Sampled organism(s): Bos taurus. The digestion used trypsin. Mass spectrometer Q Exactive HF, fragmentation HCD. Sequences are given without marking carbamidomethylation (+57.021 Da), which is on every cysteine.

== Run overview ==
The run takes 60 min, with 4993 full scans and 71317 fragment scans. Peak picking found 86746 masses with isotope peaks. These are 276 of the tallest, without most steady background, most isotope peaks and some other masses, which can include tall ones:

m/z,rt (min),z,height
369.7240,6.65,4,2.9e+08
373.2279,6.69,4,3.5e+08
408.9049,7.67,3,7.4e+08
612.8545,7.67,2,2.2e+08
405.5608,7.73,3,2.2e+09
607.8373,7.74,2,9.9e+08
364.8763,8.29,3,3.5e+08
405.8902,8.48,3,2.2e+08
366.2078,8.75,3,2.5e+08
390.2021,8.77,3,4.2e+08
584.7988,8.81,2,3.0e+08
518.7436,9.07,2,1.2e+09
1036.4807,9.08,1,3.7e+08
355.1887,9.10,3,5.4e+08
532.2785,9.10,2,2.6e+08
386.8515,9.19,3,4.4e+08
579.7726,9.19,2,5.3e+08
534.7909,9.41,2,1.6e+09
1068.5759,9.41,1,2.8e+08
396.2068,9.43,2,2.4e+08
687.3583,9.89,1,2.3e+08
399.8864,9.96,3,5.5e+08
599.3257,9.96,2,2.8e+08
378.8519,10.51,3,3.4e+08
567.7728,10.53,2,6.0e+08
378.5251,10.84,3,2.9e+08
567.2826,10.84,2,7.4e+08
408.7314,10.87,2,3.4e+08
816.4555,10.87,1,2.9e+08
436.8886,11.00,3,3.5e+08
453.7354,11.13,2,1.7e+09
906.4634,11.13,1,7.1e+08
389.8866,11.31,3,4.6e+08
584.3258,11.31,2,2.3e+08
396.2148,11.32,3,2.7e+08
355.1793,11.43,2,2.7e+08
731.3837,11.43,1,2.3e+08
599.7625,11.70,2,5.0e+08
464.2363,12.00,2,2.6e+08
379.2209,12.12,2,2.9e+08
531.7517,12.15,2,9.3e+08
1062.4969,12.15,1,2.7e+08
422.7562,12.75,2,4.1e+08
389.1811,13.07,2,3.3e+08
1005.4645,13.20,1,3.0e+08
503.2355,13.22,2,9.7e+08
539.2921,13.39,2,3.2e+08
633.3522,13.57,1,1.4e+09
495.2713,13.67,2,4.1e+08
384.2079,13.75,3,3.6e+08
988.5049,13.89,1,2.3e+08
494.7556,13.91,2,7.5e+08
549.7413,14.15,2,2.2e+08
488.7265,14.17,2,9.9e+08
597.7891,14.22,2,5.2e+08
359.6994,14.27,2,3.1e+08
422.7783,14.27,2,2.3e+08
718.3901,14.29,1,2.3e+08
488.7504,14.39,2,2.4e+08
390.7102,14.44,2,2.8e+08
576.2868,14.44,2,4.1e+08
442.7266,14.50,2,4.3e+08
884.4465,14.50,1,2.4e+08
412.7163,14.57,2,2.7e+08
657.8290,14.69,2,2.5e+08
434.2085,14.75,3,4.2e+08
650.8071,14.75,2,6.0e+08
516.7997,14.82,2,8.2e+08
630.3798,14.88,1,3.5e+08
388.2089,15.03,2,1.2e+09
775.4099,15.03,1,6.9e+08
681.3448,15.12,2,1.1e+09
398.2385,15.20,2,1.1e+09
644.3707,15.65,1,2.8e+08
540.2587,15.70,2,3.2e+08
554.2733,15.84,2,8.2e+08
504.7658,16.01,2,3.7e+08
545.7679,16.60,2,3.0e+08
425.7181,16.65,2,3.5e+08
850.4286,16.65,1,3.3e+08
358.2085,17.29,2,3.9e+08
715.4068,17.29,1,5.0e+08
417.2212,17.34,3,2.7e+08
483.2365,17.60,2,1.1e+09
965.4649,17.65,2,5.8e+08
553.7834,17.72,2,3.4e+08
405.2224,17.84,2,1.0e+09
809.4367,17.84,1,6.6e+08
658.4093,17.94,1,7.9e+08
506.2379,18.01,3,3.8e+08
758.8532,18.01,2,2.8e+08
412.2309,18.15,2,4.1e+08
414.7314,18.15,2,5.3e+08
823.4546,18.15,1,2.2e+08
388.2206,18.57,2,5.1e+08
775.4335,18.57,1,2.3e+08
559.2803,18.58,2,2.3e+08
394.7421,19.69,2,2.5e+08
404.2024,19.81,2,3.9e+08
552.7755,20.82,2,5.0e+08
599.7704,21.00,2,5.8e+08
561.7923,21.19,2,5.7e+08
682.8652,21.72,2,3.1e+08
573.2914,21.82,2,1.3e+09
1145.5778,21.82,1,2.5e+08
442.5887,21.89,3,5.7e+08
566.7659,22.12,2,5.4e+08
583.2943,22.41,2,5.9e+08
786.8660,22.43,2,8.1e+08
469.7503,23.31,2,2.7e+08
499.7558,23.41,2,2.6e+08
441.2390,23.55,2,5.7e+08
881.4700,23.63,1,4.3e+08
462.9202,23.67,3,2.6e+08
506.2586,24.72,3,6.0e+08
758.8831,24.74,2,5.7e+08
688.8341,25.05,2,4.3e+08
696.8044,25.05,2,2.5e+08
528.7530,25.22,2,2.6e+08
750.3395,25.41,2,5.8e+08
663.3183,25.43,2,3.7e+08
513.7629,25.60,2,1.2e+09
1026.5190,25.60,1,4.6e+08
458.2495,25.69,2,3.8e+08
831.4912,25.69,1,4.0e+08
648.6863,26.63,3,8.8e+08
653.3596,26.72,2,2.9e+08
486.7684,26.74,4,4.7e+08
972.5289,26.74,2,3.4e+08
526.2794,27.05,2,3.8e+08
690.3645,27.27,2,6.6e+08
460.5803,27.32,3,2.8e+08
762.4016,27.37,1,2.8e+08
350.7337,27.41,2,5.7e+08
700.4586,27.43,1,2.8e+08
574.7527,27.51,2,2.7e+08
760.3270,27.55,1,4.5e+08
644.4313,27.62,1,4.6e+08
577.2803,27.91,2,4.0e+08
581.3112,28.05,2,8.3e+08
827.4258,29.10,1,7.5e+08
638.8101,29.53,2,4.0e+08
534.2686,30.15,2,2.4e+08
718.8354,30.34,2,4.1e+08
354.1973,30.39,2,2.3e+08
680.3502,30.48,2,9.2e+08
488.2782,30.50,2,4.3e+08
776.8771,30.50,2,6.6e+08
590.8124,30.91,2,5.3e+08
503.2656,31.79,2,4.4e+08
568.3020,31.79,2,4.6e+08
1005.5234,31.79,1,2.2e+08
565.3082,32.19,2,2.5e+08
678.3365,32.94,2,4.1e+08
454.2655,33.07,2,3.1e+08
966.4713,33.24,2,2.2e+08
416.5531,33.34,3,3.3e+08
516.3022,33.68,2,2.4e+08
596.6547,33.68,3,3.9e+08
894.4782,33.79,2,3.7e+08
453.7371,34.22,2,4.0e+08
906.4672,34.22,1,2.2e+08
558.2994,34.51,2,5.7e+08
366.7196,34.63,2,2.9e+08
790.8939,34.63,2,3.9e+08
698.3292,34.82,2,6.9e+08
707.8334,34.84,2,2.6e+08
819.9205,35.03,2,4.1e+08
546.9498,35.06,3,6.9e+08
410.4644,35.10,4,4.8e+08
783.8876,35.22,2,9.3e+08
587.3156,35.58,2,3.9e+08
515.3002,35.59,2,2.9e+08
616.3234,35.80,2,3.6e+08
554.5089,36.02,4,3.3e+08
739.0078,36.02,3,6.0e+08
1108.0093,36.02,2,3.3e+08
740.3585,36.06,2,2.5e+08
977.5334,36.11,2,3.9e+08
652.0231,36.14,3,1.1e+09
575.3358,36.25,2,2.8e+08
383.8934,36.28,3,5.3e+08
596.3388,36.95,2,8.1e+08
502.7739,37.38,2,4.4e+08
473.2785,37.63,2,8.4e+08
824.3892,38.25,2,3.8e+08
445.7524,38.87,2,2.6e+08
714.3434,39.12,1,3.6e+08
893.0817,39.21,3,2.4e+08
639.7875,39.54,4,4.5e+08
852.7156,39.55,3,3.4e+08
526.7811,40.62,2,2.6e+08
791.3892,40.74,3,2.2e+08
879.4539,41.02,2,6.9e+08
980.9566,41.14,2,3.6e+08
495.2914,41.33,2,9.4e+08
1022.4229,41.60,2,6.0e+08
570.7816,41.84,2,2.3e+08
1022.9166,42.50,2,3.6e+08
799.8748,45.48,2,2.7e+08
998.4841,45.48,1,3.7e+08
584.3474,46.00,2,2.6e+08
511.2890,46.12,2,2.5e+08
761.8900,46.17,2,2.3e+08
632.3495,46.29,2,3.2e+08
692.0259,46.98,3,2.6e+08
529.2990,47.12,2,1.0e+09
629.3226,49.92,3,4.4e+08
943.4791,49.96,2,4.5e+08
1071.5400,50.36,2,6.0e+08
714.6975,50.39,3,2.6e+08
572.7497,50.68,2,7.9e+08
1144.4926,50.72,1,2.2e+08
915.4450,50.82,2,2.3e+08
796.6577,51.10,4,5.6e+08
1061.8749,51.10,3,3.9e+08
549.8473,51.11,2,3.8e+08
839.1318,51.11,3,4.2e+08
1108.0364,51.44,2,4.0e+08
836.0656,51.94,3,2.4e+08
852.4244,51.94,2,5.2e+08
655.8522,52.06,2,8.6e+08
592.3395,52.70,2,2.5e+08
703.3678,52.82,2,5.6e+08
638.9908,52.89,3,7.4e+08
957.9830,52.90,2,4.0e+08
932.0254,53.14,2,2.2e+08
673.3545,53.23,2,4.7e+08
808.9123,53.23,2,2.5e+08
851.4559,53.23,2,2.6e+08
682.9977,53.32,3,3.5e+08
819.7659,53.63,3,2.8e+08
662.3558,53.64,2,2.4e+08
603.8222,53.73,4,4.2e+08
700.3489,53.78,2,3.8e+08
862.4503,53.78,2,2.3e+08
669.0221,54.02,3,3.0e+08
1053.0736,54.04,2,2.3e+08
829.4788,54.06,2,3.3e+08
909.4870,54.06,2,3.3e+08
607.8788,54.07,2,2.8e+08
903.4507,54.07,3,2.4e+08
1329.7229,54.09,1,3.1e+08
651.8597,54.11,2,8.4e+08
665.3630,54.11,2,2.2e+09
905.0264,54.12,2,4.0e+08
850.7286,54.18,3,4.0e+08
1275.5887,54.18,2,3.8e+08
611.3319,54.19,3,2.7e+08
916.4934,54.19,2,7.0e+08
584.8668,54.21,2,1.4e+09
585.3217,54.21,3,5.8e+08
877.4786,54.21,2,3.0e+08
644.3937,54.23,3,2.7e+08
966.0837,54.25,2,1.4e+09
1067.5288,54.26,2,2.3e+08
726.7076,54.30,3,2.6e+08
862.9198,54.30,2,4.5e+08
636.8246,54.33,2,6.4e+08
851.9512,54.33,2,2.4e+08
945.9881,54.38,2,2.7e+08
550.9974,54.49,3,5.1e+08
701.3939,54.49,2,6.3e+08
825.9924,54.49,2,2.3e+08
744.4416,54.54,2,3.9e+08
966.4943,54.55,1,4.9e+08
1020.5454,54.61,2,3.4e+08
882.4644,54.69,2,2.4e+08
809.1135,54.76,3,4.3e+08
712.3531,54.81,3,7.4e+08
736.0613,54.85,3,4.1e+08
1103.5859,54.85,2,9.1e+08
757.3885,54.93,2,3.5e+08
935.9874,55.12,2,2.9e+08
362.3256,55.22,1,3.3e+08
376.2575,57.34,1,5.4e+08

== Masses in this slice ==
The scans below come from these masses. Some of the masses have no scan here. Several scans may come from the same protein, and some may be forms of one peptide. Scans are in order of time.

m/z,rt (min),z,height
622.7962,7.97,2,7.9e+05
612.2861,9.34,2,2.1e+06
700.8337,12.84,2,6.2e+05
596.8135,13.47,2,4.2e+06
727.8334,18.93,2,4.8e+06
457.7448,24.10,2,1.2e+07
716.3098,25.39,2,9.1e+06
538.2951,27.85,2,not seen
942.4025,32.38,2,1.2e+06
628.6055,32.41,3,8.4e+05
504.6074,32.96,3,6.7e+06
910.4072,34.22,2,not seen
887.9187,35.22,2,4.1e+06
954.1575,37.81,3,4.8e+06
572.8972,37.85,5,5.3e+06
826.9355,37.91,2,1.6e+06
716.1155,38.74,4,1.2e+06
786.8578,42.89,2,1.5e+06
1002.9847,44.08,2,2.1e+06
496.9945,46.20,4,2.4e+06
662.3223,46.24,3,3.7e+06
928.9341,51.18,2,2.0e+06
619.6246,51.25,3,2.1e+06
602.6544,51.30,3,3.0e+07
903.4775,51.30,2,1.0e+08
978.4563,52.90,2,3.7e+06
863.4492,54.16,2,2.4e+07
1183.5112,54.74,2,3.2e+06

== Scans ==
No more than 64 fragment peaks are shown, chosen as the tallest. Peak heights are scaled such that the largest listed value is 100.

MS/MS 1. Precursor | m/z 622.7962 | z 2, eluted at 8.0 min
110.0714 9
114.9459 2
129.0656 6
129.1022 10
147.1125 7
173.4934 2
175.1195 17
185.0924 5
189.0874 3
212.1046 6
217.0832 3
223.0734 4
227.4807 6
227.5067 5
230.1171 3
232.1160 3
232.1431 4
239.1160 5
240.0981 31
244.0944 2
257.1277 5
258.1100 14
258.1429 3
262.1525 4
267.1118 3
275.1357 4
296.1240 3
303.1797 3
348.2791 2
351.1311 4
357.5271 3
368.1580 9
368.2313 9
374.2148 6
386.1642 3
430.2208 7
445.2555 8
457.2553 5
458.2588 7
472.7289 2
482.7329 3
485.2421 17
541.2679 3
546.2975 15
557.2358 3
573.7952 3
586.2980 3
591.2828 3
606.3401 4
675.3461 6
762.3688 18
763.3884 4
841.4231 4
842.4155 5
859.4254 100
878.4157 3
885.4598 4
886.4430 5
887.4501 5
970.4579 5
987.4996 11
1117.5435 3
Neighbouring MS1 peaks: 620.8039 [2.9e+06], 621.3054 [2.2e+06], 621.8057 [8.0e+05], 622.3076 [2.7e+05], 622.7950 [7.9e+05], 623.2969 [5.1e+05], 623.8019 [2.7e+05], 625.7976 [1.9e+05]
Peak identities: y1 175.1195 | y2 303.1797 | y3 374.2148 | y4 445.2555 | y5 546.2975 | y6 675.3461 | y7 762.3688 | y8 859.4254 | y8++ 430.2208 | y9 987.4996 | b2 258.1100 | b3 386.1642 | y8-H2O 841.4231 | y8-NH3 842.4155 | y9-NH3 970.4579 | y9-H2O++ 485.2421 | b2-H2O 240.0981 | b3-H2O 368.1580 | a2 230.1171 | int. PS 185.0924 | int. SE-CO 189.0874 | int. SE 217.0832 | int. QQ 257.1277
Candidate peptides:
- EQQPSETAAQR (0.99)

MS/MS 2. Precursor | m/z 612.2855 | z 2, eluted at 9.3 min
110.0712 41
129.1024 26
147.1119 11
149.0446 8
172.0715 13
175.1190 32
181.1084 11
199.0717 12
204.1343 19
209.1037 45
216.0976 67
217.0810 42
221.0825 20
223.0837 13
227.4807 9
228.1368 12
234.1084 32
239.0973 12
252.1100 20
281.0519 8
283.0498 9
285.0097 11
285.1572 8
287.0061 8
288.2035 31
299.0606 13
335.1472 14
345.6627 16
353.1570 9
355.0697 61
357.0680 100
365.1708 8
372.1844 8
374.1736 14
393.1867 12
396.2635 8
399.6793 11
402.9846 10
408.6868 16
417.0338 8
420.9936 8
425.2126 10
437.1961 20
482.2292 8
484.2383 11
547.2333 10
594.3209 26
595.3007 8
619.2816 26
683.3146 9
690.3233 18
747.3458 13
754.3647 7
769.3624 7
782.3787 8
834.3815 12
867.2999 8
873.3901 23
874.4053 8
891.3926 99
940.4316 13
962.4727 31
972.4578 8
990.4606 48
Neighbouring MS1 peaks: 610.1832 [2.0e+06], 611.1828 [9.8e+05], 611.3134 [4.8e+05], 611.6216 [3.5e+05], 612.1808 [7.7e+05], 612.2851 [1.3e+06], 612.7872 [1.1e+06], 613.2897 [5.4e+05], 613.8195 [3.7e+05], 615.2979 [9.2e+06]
Peak identities: y2 234.1084 | b2 209.1037 | b4 393.1867 | b6 619.2816 | b7 690.3233 | b7++ 345.6627 | b8 747.3458 | b8++ 374.1736 | b10 891.3926 | b11 990.4606 | y2-H2O 216.0976 | y2-NH3 217.0810 | y4-H2O 372.1844 | b8-H2O++ 365.1708 | b9-H2O++ 408.6868 | b10-H2O 873.3901 | b10-H2O++ 437.1961 | b11-H2O 972.4578 | a2 181.1084 | a11 962.4727 | int. GVQ 285.1572 | imm H 110.0712
Candidate peptides:
- HAPSPEAGSGVQS (0.99)

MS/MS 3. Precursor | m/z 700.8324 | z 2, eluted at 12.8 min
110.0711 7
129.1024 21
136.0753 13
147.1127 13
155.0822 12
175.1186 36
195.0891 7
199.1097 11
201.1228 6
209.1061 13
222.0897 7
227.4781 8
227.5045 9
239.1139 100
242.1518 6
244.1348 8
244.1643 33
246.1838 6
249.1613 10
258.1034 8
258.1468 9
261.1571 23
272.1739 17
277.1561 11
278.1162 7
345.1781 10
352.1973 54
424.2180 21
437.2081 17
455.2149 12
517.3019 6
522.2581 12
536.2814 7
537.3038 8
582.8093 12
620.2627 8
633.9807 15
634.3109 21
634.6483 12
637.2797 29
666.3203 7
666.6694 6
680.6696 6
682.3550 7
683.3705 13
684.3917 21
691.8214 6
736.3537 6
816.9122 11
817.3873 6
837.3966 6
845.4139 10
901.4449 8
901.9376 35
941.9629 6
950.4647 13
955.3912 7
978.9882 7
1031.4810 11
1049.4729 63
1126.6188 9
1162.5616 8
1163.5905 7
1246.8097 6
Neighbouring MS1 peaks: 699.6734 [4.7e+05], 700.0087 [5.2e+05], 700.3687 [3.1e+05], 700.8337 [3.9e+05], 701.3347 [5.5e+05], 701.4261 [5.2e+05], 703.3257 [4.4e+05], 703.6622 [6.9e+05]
Peak identities: y1 147.1127 | y6 522.2581 | y7 637.2797 | y8 736.3537 | y9 837.3966 | y11 1049.4729 | y12 1162.5616 | b2 239.1139 | b3 352.1973 | y1-H2O 129.1024 | imm H 110.0711
Candidate peptides:
- THIPDTVN[Deamidated]GSSSGK (0.95)

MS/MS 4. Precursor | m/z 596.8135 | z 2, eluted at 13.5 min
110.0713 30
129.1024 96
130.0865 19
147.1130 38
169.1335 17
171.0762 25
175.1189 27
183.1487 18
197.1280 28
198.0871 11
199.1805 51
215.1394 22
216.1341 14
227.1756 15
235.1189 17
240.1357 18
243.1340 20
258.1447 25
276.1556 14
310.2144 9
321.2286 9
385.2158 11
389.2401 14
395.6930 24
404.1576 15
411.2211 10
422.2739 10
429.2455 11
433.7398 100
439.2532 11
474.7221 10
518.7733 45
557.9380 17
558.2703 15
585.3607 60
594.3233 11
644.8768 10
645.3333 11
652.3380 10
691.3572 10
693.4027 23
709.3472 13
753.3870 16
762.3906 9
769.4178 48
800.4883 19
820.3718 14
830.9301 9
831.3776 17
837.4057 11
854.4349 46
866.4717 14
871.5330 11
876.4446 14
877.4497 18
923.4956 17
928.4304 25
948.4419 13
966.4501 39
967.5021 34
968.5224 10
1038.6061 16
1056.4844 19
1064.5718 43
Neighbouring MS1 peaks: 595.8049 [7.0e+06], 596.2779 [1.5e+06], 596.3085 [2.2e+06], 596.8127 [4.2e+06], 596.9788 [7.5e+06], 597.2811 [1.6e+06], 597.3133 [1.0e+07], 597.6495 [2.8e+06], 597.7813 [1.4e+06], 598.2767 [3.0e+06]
Peak identities: y1 147.1130 | y3 422.2739 | y5 594.3233 | y6 709.3472 | y7 837.4057 | y8 966.4501 | b2 227.1756 | y1-H2O 129.1024 | y1-NH3 130.0865 | y7-NH3 820.3718 | y8-H2O 948.4419 | y8-H2O++ 474.7221 | a2 199.1805
Candidate peptides:
- IIEQDGDKFK (0.99)

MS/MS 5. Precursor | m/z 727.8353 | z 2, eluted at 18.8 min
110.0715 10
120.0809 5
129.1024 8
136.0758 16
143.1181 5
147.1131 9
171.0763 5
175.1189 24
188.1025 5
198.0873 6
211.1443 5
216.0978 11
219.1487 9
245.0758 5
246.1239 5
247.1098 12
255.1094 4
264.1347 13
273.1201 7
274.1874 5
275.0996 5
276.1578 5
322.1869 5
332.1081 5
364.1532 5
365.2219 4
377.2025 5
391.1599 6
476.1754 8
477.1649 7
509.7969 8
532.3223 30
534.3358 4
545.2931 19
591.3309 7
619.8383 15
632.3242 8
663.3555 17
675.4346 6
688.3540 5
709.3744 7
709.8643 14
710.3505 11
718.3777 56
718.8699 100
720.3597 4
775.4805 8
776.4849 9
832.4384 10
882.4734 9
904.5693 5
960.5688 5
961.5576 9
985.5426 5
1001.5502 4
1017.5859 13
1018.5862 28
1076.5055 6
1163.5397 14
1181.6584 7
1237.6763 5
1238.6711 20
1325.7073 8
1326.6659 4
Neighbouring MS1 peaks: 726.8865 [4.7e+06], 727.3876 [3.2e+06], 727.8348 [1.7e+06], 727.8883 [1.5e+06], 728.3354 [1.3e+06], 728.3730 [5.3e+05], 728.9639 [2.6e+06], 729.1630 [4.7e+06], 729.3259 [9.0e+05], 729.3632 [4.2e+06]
Peak identities: y1 147.1131 | y2 276.1578 | y3 377.2025 | y5 545.2931 | y6 632.3242 | y8 832.4384 | y10 1076.5055 | y11 1163.5397 | y1-H2O 129.1024 | b2-NH3 275.0996 | b4-H2O 476.1754 | b4-NH3 477.1649 | a2 264.1347 | imm Y 136.0758
Candidate peptides:
- QYSDELSSPATEK (0.99)

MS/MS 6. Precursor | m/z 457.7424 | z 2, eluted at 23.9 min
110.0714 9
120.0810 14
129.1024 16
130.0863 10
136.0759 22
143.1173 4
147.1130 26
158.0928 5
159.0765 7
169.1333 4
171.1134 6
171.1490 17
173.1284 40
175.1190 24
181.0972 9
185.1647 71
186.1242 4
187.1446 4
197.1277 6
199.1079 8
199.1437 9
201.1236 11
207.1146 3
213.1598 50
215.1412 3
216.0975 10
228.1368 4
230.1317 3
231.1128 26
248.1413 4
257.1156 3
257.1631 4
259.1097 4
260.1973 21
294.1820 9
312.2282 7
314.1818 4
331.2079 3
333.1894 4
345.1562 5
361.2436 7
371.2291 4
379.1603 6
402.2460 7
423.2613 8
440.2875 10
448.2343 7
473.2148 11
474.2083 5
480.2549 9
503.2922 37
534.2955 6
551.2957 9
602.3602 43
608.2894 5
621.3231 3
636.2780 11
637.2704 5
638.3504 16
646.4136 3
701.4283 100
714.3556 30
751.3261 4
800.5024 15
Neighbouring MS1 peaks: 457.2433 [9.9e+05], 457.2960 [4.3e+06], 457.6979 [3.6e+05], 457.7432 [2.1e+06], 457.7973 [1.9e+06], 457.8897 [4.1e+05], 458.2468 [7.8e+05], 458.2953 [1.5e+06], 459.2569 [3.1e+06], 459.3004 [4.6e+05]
Peak identities: y1 147.1130 | y2 260.1973 | y3 423.2613 | y5 638.3504 | y1-H2O 129.1024 | y1-NH3 130.0863 | y4-NH3 534.2955 | y5-NH3 621.3231 | b2-NH3 259.1097 | b3-H2O 345.1562 | b4-H2O 473.2148 | b5-H2O 636.2780 | b5-NH3 637.2704 | a2 248.1413 | p-H2O++ 448.2343 | int. SQY 379.1603 | imm F 120.0810 | imm Y 136.0759
Candidate peptides:
- QFSQYIK picked at isotope +1 (0.80)

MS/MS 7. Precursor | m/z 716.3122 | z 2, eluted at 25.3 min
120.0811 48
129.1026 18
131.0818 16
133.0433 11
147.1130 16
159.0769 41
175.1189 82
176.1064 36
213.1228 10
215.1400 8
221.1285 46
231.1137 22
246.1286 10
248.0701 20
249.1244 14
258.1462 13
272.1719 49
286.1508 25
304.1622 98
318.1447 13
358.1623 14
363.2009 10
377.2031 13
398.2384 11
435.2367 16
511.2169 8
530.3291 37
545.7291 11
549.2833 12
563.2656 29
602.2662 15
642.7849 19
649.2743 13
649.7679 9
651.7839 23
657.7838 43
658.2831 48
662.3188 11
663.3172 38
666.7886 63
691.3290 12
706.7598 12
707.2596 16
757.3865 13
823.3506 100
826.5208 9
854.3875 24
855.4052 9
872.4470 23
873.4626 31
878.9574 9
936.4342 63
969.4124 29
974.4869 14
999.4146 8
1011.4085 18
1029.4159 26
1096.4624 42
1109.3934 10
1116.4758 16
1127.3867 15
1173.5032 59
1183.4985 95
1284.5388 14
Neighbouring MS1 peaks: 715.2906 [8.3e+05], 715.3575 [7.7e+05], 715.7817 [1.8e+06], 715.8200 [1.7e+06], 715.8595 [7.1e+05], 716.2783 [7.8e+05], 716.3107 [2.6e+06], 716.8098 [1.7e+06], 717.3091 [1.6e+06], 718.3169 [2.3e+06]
Peak identities: y1 175.1189 | y2 272.1719 | y3 435.2367 | y4 549.2833 | y5 663.3172 | y6 823.3506 | y7 936.4342 | y8 1096.4624 | y9 1183.4985 | y10 1284.5388 | y10++ 642.7849 | b2 249.1244 | b2-H2O 231.1137 | b3-H2O 318.1447 | a2 221.1285 | imm F 120.0811 | imm C(cam) 133.0433
Candidate peptides:
- FTSCLCNNYPR (0.99)
Looks chimeric with: SAVGFDYQGETEK (2+), giving y1 147.1130 | b2 159.0769 | b3 258.1462 | y3 377.2031 | y5 563.2656 | y6 691.3290 | y7 854.3875 | y8 969.4124 | y10 1173.5032

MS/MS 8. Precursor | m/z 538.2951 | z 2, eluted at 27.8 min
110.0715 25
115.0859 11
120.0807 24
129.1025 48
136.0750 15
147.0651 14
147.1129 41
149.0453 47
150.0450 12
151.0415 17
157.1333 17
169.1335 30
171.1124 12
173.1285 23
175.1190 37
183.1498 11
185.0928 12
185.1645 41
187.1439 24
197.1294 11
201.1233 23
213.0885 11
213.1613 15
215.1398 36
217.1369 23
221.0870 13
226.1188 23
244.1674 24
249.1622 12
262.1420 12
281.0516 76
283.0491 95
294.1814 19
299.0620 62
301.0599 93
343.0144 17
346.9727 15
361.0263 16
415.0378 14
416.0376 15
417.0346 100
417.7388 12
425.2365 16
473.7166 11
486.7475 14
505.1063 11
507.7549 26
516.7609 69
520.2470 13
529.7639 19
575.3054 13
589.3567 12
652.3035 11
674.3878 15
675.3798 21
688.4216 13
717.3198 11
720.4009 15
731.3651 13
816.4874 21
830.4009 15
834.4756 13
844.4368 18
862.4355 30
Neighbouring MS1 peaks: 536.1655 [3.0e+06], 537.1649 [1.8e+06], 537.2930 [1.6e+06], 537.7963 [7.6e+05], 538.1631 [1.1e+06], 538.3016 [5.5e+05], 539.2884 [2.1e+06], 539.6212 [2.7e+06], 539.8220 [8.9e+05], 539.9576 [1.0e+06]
Peak identities: y1 147.1129 | y5 589.3567 | y6 688.4216 | y8 816.4874 | y1-H2O 129.1025
Candidate peptides:
- VCGAVIDTLK (0.90)

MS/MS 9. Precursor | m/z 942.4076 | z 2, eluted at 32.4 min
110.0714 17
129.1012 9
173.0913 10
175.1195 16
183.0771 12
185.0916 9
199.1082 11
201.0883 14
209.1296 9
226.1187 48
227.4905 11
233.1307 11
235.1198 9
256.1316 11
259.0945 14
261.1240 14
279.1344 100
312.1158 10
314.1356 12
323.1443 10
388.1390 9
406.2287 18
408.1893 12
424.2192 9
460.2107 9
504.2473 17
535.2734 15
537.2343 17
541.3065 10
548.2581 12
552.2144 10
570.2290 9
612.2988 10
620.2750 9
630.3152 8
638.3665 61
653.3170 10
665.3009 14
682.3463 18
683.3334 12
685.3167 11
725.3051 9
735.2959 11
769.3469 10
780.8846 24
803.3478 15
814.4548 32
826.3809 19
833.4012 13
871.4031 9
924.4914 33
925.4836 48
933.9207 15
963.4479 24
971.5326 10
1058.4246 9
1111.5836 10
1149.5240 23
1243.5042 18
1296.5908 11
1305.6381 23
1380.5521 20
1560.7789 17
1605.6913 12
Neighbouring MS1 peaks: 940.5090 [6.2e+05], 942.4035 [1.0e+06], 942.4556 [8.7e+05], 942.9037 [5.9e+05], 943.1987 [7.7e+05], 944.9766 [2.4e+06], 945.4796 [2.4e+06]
Peak identities: y2 279.1344 | y4 504.2473 | y7 826.3809 | y8 963.4479 | y9 1149.5240 | y10 1296.5908 | b2 201.0883 | b6 735.2959 | b8 1058.4246 | b10 1243.5042 | b11 1380.5521 | b13 1605.6913 | b13++ 803.3478 | y2-H2O 261.1240 | b2-H2O 183.0771 | b3-H2O 312.1158 | a2 173.0913 | int. HGQ 323.1443 | int. EEE 388.1390 | imm H 110.0714
Candidate peptides:
- EAEEEFWHGQHPQPY (0.99)

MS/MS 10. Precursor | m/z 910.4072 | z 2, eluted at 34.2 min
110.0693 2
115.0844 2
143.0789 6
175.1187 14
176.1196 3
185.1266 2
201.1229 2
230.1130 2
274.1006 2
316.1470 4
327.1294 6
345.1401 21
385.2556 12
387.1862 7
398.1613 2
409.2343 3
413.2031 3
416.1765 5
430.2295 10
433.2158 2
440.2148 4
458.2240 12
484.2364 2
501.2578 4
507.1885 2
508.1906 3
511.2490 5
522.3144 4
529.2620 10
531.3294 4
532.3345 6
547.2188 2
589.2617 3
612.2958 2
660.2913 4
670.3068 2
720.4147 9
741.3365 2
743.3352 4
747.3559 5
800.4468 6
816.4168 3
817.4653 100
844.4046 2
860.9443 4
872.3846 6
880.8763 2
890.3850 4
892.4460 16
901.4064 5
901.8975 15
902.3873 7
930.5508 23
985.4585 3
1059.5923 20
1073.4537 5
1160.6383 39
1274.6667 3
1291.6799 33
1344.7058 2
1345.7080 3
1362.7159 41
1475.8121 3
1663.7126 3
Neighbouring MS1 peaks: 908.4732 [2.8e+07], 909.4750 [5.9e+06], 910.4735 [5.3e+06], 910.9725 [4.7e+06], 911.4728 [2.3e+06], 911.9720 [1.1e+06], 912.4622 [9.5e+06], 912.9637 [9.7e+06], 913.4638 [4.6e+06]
Peak identities: y1 175.1187 | y6 747.3559 | y13 1663.7126 | b4 511.2490 | b6 844.4046 | b8 1073.4537 | p-H2O++ 901.4064 | p-NH3++ 901.8975
Candidate peptides:
- RPCPFWNDINQCGR (0.90)

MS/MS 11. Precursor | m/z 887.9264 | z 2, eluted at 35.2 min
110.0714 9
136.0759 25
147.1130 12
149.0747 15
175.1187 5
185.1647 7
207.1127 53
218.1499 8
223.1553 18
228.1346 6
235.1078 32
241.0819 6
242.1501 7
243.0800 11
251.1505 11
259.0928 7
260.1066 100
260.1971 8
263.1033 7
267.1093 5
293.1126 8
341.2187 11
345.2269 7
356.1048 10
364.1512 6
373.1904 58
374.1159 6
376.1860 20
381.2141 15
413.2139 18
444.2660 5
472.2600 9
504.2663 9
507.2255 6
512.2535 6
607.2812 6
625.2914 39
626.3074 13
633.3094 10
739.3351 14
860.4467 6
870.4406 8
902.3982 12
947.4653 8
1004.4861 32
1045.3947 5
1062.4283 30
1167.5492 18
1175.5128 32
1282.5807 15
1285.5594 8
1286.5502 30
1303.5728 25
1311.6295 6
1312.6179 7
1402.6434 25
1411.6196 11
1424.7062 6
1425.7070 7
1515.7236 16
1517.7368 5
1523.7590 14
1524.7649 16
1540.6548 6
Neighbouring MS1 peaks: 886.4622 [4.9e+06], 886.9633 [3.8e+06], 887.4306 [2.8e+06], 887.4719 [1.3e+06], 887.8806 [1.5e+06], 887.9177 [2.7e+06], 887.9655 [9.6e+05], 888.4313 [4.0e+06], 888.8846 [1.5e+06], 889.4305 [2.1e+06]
Peak identities: y1 147.1130 | y3 413.2139 | y5 625.2914 | y6 739.3351 | y7 902.3982 | y8 1062.4283 | y9 1175.5128 | y10 1303.5728 | y11 1402.6434 | y12 1515.7236 | b2 260.1066 | b3 373.1904 | b4 472.2600 | y5-H2O 607.2812 | y8-NH3 1045.3947 | y10-H2O 1285.5594 | y10-NH3 1286.5502 | b2-NH3 243.0800 | a4 444.2660 | int. VQ 228.1346 | int. QL 242.1501 | int. HE 267.1093 | int. QLV 341.2187 | imm H 110.0714 | imm Y 136.0759
Candidate peptides:
- MQLVQLCYNPDHEK (0.90)
Looks chimeric with: AYEEDYGSNLEEDIK (2+), giving b2 235.1078 | y2 260.1971 | b3 364.1512 | y4 504.2663 | y5 633.3094 | y8 947.4653 | y9 1004.4861 | y10 1167.5492 | y11 1282.5807 | y12 1411.6196 | y13 1540.6548

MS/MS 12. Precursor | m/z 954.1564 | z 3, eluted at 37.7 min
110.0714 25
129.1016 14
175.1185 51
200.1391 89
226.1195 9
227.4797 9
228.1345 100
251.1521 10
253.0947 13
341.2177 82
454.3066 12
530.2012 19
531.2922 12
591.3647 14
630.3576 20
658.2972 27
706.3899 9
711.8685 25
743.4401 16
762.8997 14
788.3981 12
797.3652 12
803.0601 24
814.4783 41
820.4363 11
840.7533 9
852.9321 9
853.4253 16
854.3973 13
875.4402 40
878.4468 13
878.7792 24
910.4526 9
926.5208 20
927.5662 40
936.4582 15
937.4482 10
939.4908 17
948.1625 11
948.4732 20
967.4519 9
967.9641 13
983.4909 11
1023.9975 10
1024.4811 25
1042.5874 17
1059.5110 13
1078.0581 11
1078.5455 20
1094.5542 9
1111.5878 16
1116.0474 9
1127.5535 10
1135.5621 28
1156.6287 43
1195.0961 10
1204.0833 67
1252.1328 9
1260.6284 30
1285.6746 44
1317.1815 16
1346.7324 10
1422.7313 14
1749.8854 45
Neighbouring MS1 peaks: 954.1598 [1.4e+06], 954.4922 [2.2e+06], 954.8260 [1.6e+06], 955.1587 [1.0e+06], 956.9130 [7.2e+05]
Peak identities: y1 175.1185 | y4 531.2922 | y5 630.3576 | y6 743.4401 | y7 814.4783 | y8 927.5662 | y9 1042.5874 | y10 1156.6287 | y11 1285.6746 | y12 1422.7313 | y12++ 711.8685 | y15 1749.8854 | y15++ 875.4402 | y16++ 939.4908 | y18++ 1078.0581 | y19++ 1135.5621 | y20++ 1204.0833 | y21++ 1260.6284 | y21+++ 840.7533 | y22++ 1317.1815 | y22+++ 878.4468 | b2 228.1345 | b3 341.2177 | b4 454.3066 | b5 591.3647 | b6 706.3899 | b7 820.4363 | b8 983.4909 | b9 1111.5878 | b13++ 788.3981 | b14++ 852.9321 | b16++ 967.4519 | b17++ 1023.9975 | b18++ 1059.5110 | b19++ 1116.0474 | y20-H2O++ 1195.0961 | y21-NH3++ 1252.1328 | b9-NH3 1094.5542 | a2 200.1391 | p-H2O+++ 948.1625 | p-NH3+++ 948.4732 | int. IH 251.1521 | int. HD 253.0947 | int. HDNY 530.2012 | imm H 110.0714 | y22+++ M+1 878.7792
Candidate peptides:
- NILIHDNYKPETHENDIALVQLDR (0.99)

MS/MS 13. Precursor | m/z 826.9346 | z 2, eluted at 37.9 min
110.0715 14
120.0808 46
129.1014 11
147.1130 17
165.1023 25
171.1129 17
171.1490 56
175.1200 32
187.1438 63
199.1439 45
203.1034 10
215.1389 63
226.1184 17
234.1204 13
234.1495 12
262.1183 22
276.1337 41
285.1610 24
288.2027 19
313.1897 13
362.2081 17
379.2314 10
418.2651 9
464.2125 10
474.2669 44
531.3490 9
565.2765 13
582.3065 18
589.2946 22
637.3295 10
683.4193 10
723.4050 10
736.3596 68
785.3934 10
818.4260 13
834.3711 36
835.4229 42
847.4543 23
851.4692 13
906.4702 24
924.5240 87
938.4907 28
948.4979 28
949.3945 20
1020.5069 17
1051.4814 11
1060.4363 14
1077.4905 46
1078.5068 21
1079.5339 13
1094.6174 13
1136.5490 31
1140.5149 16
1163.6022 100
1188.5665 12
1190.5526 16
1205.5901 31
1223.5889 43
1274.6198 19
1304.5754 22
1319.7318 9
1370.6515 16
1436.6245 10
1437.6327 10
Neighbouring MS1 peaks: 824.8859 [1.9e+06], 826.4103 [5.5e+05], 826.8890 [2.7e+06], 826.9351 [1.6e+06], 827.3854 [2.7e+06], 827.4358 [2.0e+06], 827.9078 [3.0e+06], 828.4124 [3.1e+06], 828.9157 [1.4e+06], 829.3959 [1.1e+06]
Peak identities: y1 147.1130 | y6 723.4050 | y8 851.4692 | y9 938.4907 | y11 1163.6022 | y11++ 582.3065 | b2 215.1389 | b3 362.2081 | y1-H2O 129.1014 | y12-H2O++ 637.3295 | a2 187.1438 | p-NH3++ 818.4260 | int. AYQT 464.2125 | imm F 120.0808
Candidate peptides:
- TLFQPQSGAYQTLAK (0.99)
Looks chimeric with: VANFSGMTGSGDLAISK (2+), giving b2 171.1129 | y4 418.2651 | y5 531.3490 | y9 847.4543 | y10 948.4979 | y11 1079.5339 | y13 1223.5889

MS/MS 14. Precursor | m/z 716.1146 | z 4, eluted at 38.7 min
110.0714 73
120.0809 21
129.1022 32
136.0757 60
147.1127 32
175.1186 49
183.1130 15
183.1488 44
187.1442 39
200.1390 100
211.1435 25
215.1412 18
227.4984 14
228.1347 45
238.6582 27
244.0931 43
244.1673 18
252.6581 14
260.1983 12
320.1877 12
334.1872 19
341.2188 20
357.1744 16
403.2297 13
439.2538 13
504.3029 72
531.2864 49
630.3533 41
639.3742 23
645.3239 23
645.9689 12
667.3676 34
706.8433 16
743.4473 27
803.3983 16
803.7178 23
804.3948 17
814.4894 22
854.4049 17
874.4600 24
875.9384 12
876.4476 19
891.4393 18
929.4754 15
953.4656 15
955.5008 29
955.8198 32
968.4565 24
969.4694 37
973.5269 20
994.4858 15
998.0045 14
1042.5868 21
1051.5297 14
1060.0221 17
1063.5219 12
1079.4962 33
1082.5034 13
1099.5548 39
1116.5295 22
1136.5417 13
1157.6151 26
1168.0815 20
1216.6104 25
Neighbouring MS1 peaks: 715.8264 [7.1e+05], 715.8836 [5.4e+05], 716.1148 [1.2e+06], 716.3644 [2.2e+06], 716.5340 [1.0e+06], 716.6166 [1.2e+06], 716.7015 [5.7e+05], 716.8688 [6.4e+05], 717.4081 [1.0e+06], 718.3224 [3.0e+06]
Relative to scan 12, this peptide measures about 0.98 Da heavier. Shared peaks include scan 12's b2, b3, y1, y4, y5, y6, y7 and y9. Shifted by that mass, divided by the ion's charge: scan 12's b18++ to 1060.0221, b19++ to 1116.5295, y10 to 1157.6151, y15++ to 875.9384.
Peak identities: y1 175.1186 | y3 403.2297 | y4 531.2864 | y5 630.3533 | y6 743.4473 | y7 814.4894 | y9 1042.5868 | y10 1157.6151 | y15++ 875.9384 | y20+++ 803.3983 | b2 228.1347 | b3 341.2188 | b18++ 1060.0221 | b19++ 1116.5295 | a2 200.1390 | int. QLD 357.1744 | imm H 110.0714 | imm Y 136.0757 | y15++ M+1 876.4476
Candidate peptides:
- NILIHDNYKPETHEN[Deamidated]DIALVQLDR (0.98)

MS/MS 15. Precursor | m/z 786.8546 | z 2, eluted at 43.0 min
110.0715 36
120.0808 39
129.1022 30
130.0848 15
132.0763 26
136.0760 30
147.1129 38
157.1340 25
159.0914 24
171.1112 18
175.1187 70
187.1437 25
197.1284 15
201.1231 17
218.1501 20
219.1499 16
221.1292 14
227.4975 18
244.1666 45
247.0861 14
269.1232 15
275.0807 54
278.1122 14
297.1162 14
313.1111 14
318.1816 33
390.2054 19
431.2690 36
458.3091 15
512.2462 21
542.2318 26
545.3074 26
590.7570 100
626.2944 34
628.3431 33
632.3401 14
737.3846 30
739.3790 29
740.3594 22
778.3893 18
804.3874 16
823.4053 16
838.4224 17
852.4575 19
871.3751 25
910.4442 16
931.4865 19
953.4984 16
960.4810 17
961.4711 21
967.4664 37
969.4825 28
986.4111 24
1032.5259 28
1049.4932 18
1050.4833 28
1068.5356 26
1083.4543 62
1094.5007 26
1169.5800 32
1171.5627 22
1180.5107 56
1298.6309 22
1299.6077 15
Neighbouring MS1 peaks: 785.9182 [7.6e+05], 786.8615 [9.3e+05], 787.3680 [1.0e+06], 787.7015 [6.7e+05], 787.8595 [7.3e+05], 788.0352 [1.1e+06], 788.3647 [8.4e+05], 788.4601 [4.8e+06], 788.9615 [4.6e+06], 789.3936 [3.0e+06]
Peak identities: y1 147.1129 | y2 218.1501 | y4 512.2462 | y5 626.2944 | y6 739.3790 | y7 852.4575 | y8 953.4984 | y9 1068.5356 | y10 1169.5800 | y11 1298.6309 | b2 275.0807 | y1-H2O 129.1022 | y1-NH3 130.0848 | y2-NH3 201.1231 | a2 247.0861 | imm Y 136.0760
Candidate peptides:
- NCETDTLINYMAK (0.99)

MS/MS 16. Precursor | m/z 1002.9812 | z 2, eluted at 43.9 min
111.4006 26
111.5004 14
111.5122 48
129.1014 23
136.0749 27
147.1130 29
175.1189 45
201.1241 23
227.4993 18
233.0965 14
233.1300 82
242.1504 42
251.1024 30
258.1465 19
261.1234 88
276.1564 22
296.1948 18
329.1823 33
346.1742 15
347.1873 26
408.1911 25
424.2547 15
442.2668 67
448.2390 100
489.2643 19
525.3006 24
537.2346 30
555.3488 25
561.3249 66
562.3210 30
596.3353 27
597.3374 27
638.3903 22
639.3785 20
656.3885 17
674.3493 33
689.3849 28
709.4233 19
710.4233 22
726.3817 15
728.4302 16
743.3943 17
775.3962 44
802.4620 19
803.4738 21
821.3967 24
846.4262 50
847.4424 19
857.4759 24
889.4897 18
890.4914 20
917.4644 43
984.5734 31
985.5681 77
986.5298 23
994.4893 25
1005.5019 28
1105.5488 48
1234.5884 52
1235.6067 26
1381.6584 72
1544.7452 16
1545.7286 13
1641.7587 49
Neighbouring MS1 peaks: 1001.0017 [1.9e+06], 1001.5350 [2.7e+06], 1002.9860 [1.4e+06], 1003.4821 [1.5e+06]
Peak identities: y1 147.1130 | y2 276.1564 | y4 489.2643 | y6 674.3493 | y7 775.3962 | y8 846.4262 | y9 917.4644 | y11 1105.5488 | y12 1234.5884 | y13 1381.6584 | y14 1544.7452 | y15 1641.7587 | y15++ 821.3967 | b2 251.1024 | y1-H2O 129.1014 | y2-H2O 258.1465 | b2-H2O 233.0965 | b3-H2O 346.1742 | int. PYF 408.1911 | int. PYFE 537.2346 | imm Y 136.0749
Candidate peptides:
- YSIPYFETSAATGQNVEK (0.99)

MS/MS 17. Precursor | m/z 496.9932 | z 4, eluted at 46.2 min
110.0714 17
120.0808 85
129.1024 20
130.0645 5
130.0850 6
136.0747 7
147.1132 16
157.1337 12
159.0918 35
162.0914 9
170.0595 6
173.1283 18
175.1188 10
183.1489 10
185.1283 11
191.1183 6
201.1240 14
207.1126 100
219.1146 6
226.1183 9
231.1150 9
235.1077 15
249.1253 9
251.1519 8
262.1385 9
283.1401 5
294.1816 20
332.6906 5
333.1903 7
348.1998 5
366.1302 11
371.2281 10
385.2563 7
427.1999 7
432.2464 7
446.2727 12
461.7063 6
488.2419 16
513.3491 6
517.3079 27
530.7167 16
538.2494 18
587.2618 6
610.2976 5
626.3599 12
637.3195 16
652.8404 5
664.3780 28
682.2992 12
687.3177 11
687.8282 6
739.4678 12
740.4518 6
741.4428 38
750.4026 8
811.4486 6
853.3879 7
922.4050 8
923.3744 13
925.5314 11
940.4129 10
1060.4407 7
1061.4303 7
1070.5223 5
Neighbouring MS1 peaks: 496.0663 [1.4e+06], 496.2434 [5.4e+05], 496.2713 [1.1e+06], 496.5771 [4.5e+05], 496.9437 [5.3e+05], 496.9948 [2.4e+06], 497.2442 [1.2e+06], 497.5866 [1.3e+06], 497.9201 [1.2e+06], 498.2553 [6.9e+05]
Peak identities: y1 147.1132 | y4 446.2727 | y5 517.3079 | y6 664.3780 | y6++ 332.6906 | y7 811.4486 | b2 235.1077 | y1-H2O 129.1024 | y1-NH3 130.0850 | a2 207.1126 | int. PLHFD 610.2976 | imm H 110.0714 | imm F 120.0808
Candidate peptides:
- SFPLHFDENSFFAGNKK (0.90)

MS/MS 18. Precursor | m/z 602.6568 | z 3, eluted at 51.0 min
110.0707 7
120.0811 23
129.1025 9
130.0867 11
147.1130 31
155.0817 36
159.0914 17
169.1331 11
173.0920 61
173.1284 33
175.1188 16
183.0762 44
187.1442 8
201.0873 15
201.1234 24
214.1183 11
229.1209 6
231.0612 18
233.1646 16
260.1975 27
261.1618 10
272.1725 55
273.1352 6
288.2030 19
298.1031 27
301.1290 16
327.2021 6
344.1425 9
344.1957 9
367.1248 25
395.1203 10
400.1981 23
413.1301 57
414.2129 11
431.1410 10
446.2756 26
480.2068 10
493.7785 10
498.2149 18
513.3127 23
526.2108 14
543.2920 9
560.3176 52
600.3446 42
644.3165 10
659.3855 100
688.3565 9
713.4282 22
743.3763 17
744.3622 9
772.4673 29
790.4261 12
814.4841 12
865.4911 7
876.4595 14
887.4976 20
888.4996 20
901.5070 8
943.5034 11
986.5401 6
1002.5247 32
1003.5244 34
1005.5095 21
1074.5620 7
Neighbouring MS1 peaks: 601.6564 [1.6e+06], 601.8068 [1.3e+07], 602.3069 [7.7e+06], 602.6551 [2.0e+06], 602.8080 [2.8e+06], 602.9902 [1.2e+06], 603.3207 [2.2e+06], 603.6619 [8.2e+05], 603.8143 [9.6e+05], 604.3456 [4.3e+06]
Peak identities: y1 175.1188 | y2 288.2030 | y4 513.3127 | y5 600.3446 | y6 713.4282 | y8 901.5070 | imm F 120.0811 | imm W 159.0914
Candidate peptides:
- QWIATFGTSTISPQLR (0.90)
Looks chimeric with: EADDIVNWLK (2+), giving y1 147.1130 | b2 201.0873 | y2 260.1975 | b4 431.1410 | y3 446.2756 | y4 560.3176 | y5 659.3855 | y6 772.4673 | y7 887.4976 | y8 1002.5247

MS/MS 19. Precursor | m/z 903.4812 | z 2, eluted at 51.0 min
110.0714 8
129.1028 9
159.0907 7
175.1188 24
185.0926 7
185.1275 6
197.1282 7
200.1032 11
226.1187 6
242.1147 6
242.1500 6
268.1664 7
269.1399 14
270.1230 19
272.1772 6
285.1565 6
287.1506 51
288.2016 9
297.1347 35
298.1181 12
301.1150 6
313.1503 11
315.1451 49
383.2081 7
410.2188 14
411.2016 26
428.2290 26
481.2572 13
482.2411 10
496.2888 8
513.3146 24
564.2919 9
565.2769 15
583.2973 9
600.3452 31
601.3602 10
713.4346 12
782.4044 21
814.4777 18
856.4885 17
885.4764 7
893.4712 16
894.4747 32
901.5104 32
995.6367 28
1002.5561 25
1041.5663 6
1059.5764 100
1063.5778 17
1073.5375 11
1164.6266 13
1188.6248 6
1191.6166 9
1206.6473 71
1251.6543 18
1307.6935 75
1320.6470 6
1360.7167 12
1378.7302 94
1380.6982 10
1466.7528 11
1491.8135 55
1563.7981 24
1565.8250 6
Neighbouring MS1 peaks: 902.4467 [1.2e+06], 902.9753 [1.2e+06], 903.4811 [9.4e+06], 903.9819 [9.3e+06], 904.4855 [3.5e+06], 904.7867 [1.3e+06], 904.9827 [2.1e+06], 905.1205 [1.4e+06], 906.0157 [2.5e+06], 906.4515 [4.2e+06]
Same neutral mass as scan 18, at another charge and at about the same time. Recurring here: scan 18's y1, y2, y4, y5, y6 and y8.
Peak identities: y1 175.1188 | y2 288.2016 | y4 513.3146 | y5 600.3452 | y6 713.4346 | y7 814.4777 | y8 901.5104 | y9 1002.5561 | y10 1059.5764 | y11 1206.6473 | y12 1307.6935 | y13 1378.7302 | y14 1491.8135 | b2 315.1451 | b3 428.2290 | y4-NH3 496.2888 | y10-H2O 1041.5663 | y13-H2O 1360.7167 | b2-H2O 297.1347 | b2-NH3 298.1181 | b3-H2O 410.2188 | b3-NH3 411.2016 | b4-H2O 481.2572 | b4-NH3 482.2411 | a2 287.1506 | p-H2O++ 894.4747 | int. SP 185.0926 | int. IA 185.1275 | int. PQ 226.1187 | int. QL 242.1500 | int. SPQ 313.1503 | imm W 159.0907
Candidate peptides:
- QWIATFGTSTISPQLR (0.99)

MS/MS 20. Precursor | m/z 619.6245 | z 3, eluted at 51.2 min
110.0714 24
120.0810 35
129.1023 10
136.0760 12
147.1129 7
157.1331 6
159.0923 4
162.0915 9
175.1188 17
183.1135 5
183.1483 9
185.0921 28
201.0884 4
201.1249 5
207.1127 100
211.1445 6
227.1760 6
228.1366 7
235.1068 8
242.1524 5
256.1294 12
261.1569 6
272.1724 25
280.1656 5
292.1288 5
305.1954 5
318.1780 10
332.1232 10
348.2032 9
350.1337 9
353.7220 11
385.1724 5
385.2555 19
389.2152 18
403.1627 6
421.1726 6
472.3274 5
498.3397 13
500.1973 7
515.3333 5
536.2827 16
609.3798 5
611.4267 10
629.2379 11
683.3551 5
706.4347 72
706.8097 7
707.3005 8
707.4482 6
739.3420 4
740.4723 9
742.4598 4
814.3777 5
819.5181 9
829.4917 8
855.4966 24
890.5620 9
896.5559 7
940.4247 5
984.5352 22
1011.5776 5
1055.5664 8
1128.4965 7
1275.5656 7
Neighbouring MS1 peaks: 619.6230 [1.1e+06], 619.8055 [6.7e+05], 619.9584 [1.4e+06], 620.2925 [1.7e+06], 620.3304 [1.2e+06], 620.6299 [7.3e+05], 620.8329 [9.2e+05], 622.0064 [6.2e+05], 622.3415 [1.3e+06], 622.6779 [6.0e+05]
Compared with scan 17, the neutral mass is about 128.09 Da lighter. Recurring here: that scan's b2 and y1. Shifted by that mass: scan 17's y4 to 318.1780 (y3 here), y5 to 389.2152 (y4 here), y6 to 536.2827 (y5 here), y7 to 683.3551 (y6 here).
Peak identities: y1 147.1129 | y2 261.1569 | y3 318.1780 | y4 389.2152 | y5 536.2827 | y6 683.3551 | y10 1128.4965 | y11 1275.5656 | y12++ 706.8097 | b2 235.1068 | y1-H2O 129.1023 | a2 207.1127 | int. PLH 348.2032 | int. PLHFDE 739.3420 | imm H 110.0714 | imm F 120.0810
Candidate peptides:
- SFPLHFDENSFFAGNK (0.99)

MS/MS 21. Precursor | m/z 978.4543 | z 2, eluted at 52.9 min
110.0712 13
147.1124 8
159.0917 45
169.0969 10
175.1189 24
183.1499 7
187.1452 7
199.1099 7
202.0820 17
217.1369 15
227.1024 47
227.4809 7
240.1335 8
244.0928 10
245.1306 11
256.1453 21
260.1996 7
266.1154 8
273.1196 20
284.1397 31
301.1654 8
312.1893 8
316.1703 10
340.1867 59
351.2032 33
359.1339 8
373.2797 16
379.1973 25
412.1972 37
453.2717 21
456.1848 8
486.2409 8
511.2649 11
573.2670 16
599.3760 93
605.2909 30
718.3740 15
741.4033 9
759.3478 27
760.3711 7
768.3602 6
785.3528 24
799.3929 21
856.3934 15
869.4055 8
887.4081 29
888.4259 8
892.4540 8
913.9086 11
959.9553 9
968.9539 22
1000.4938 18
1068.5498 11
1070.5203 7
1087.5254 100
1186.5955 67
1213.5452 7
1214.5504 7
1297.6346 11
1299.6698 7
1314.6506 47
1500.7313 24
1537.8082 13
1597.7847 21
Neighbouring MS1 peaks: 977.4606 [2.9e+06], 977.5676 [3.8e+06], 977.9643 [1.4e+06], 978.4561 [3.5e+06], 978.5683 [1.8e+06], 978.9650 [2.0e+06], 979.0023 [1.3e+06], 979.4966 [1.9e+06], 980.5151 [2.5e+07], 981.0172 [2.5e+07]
Peak identities: y1 175.1189 | y4 486.2409 | y5 573.2670 | y6 759.3478 | y7 887.4081 | y8 1000.4938 | y9 1087.5254 | y10 1186.5955 | y11 1314.6506 | y12 1500.7313 | y13 1597.7847 | y13++ 799.3929 | b3 359.1339 | b4 456.1848 | y11-NH3 1297.6346 | int. WP-CO 256.1453 | int. WP 284.1397 | int. PWQ 412.1972 | int. PWQV 511.2649 | imm H 110.0712 | imm W 159.0917
Candidate peptides:
- GDWPWQVSLQWSSSHR (0.99)

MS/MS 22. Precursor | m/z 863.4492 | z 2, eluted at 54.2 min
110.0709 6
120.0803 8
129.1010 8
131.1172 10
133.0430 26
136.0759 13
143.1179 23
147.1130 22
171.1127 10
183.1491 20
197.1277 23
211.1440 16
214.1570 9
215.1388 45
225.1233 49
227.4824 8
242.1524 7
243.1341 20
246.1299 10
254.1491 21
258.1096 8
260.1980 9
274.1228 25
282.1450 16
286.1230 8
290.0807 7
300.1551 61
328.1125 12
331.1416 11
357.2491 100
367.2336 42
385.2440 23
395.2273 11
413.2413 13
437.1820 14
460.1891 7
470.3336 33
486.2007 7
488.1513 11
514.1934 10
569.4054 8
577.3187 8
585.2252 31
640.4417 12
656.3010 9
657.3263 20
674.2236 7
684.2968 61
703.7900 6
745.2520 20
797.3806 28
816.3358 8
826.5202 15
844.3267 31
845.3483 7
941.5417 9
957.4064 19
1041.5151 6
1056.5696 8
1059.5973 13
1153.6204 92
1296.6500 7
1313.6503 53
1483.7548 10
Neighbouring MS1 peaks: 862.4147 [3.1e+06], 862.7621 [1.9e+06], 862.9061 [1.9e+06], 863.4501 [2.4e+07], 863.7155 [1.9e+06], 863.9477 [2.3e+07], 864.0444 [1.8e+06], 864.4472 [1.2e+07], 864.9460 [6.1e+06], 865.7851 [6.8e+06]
Peak identities: y1 147.1130 | y2 260.1980 | y3 357.2491 | y4 470.3336 | y5 569.4054 | y6 640.4417 | y7 826.5202 | y8 941.5417 | y9 1056.5696 | y10 1153.6204 | y10++ 577.3187 | y11 1313.6503 | y11++ 657.3263 | y13 1483.7548 | b2 243.1341 | b3 300.1551 | b4 413.2413 | y1-H2O 129.1010 | y11-NH3 1296.6500 | b2-H2O 225.1233 | b3-H2O 282.1450 | b4-H2O 395.2273 | a2 215.1388 | a4 385.2440 | int. LG-CO 143.1179 | int. LG 171.1127 | int. IP-CO 183.1491 | int. IP 211.1440 | int. IC 274.1228 | int. PDD 328.1125 | int. GIC 331.1416 | int. ICPD 486.2007 | int. PDDW 514.1934 | int. PDDWAV 684.2968 | imm C(cam) 133.0430
Candidate peptides:
- ELGICPDDWAVIPIK (0.99)

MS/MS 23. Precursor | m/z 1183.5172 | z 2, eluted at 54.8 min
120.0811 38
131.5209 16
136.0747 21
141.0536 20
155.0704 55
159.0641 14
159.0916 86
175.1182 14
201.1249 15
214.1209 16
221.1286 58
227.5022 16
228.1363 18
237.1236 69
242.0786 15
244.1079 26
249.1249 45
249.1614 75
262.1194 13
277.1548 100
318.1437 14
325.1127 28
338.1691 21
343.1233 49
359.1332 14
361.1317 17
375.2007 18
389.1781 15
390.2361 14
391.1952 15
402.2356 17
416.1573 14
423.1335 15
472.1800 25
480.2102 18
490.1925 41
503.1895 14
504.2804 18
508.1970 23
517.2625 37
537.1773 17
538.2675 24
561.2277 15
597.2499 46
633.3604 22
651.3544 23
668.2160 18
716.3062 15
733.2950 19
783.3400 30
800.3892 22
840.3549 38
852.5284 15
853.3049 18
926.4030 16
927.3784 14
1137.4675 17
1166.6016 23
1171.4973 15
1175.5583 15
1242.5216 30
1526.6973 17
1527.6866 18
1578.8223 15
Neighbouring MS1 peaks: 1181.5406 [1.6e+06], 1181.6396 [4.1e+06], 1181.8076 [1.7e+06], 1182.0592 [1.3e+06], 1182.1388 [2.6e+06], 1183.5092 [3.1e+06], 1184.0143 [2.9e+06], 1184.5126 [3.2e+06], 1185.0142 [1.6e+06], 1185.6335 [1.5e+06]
Peak identities: y2 237.1236 | y3 338.1691 | y6 597.2499 | y7 783.3400 | y8 840.3549 | b2 277.1548 | b3 390.2361 | b4 504.2804 | b5 651.3544 | b7 926.4030 | b9 1171.4973 | b10 1242.5216 | b13 1526.6973 | a2 249.1614 | int. GWN[Deamidated] 359.1332 | int. INF 375.2007 | int. YIN 391.1952 | int. GWN[Deamidated]G 416.1573 | int. FCD 423.1335 | int. NFCD 537.1773 | int. YINF 538.2675 | imm F 120.0811 | imm Y 136.0747 | imm W 159.0916
Candidate peptides:
- IYINFCDMNAANVGWN[Deamidated]GSTFA (0.95)

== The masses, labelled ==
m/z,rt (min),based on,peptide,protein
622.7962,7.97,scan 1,EQQPSETAAQR,ERO1A
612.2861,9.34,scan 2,HAPSPEAGSGVQS,PNKD
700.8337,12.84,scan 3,THIPDTVN[Deamidated]GSSSGK,RAB27B
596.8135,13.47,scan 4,IIEQDGDKFK,RBP2
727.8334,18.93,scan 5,QYSDELSSPATEK,TMPRSS11D
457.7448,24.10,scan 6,QFSQYIK picked at isotope +1 (uncertain),-
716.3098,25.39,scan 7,FTSCLCNNYPR,PIP
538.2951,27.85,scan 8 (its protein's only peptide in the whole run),VCGAVIDTLK,ALAS1 (rests on one peptide)
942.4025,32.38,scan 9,EAEEEFWHGQHPQPY,NDUFB9
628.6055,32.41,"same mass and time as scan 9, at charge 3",EAEEEFWHGQHPQPY,NDUFB9
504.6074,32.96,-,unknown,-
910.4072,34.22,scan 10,RPCPFWNDINQCGR,ERO1A
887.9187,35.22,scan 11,MQLVQLCYNPDHEK,GSTM3
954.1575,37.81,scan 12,NILIHDNYKPETHENDIALVQLDR,TMPRSS11D
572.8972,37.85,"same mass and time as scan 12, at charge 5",NILIHDNYKPETHENDIALVQLDR,TMPRSS11D
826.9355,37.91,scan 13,TLFQPQSGAYQTLAK,SEC24C
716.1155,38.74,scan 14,NILIHDNYKPETHEN[Deamidated]DIALVQLDR,TMPRSS11D
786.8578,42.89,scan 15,NCETDTLINYMAK,SEC24C
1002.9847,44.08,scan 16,YSIPYFETSAATGQNVEK,RAB27B
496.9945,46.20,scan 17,SFPLHFDENSFFAGNKK,ERO1A
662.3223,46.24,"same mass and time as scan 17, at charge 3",SFPLHFDENSFFAGNKK,ERO1A
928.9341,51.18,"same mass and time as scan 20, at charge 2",SFPLHFDENSFFAGNK,ERO1A
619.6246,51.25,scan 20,SFPLHFDENSFFAGNK,ERO1A
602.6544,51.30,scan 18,QWIATFGTSTISPQLR,TMPRSS11D
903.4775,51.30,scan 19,QWIATFGTSTISPQLR,TMPRSS11D
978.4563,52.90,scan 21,GDWPWQVSLQWSSSHR,TMPRSS11D
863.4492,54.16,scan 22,ELGICPDDWAVIPIK,PIP
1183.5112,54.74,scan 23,IYINFCDMNAANVGWN[Deamidated]GSTFA,MIF

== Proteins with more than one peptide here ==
- Scans 1, 10, 17 and 20: 4 peptides of ERO1-like protein alpha (ERO1A, A5PJN2). These scans cover residues 24-34, 83-96 and 353-369 of its 468 residues.
- Scans 3 and 16: 2 peptides of Ras-related protein Rab-27B (RAB27B, Q8HZJ5). These scans cover residues 155-172 and 192-205 of its 218 residues.
- Scans 5, 12, 14, 18, 19 and 21: 4 peptides of Transmembrane serine protease 11D (TMPRSS11D, F1N205). These scans cover residues 60-72, 195-210, 236-251 and 256-279 of its 443 residues.
- Scans 7 and 22: 2 peptides of Prolactin-inducible protein homolog (PIP, P60986). These scans cover residues 87-97 and 120-134 of its 145 residues.
- Scans 13 and 15: 2 peptides of SEC24 homolog C, COPII coat complex component (SEC24C, E1BIU0). These scans cover residues 694-708 and 864-876 of its 1117 residues.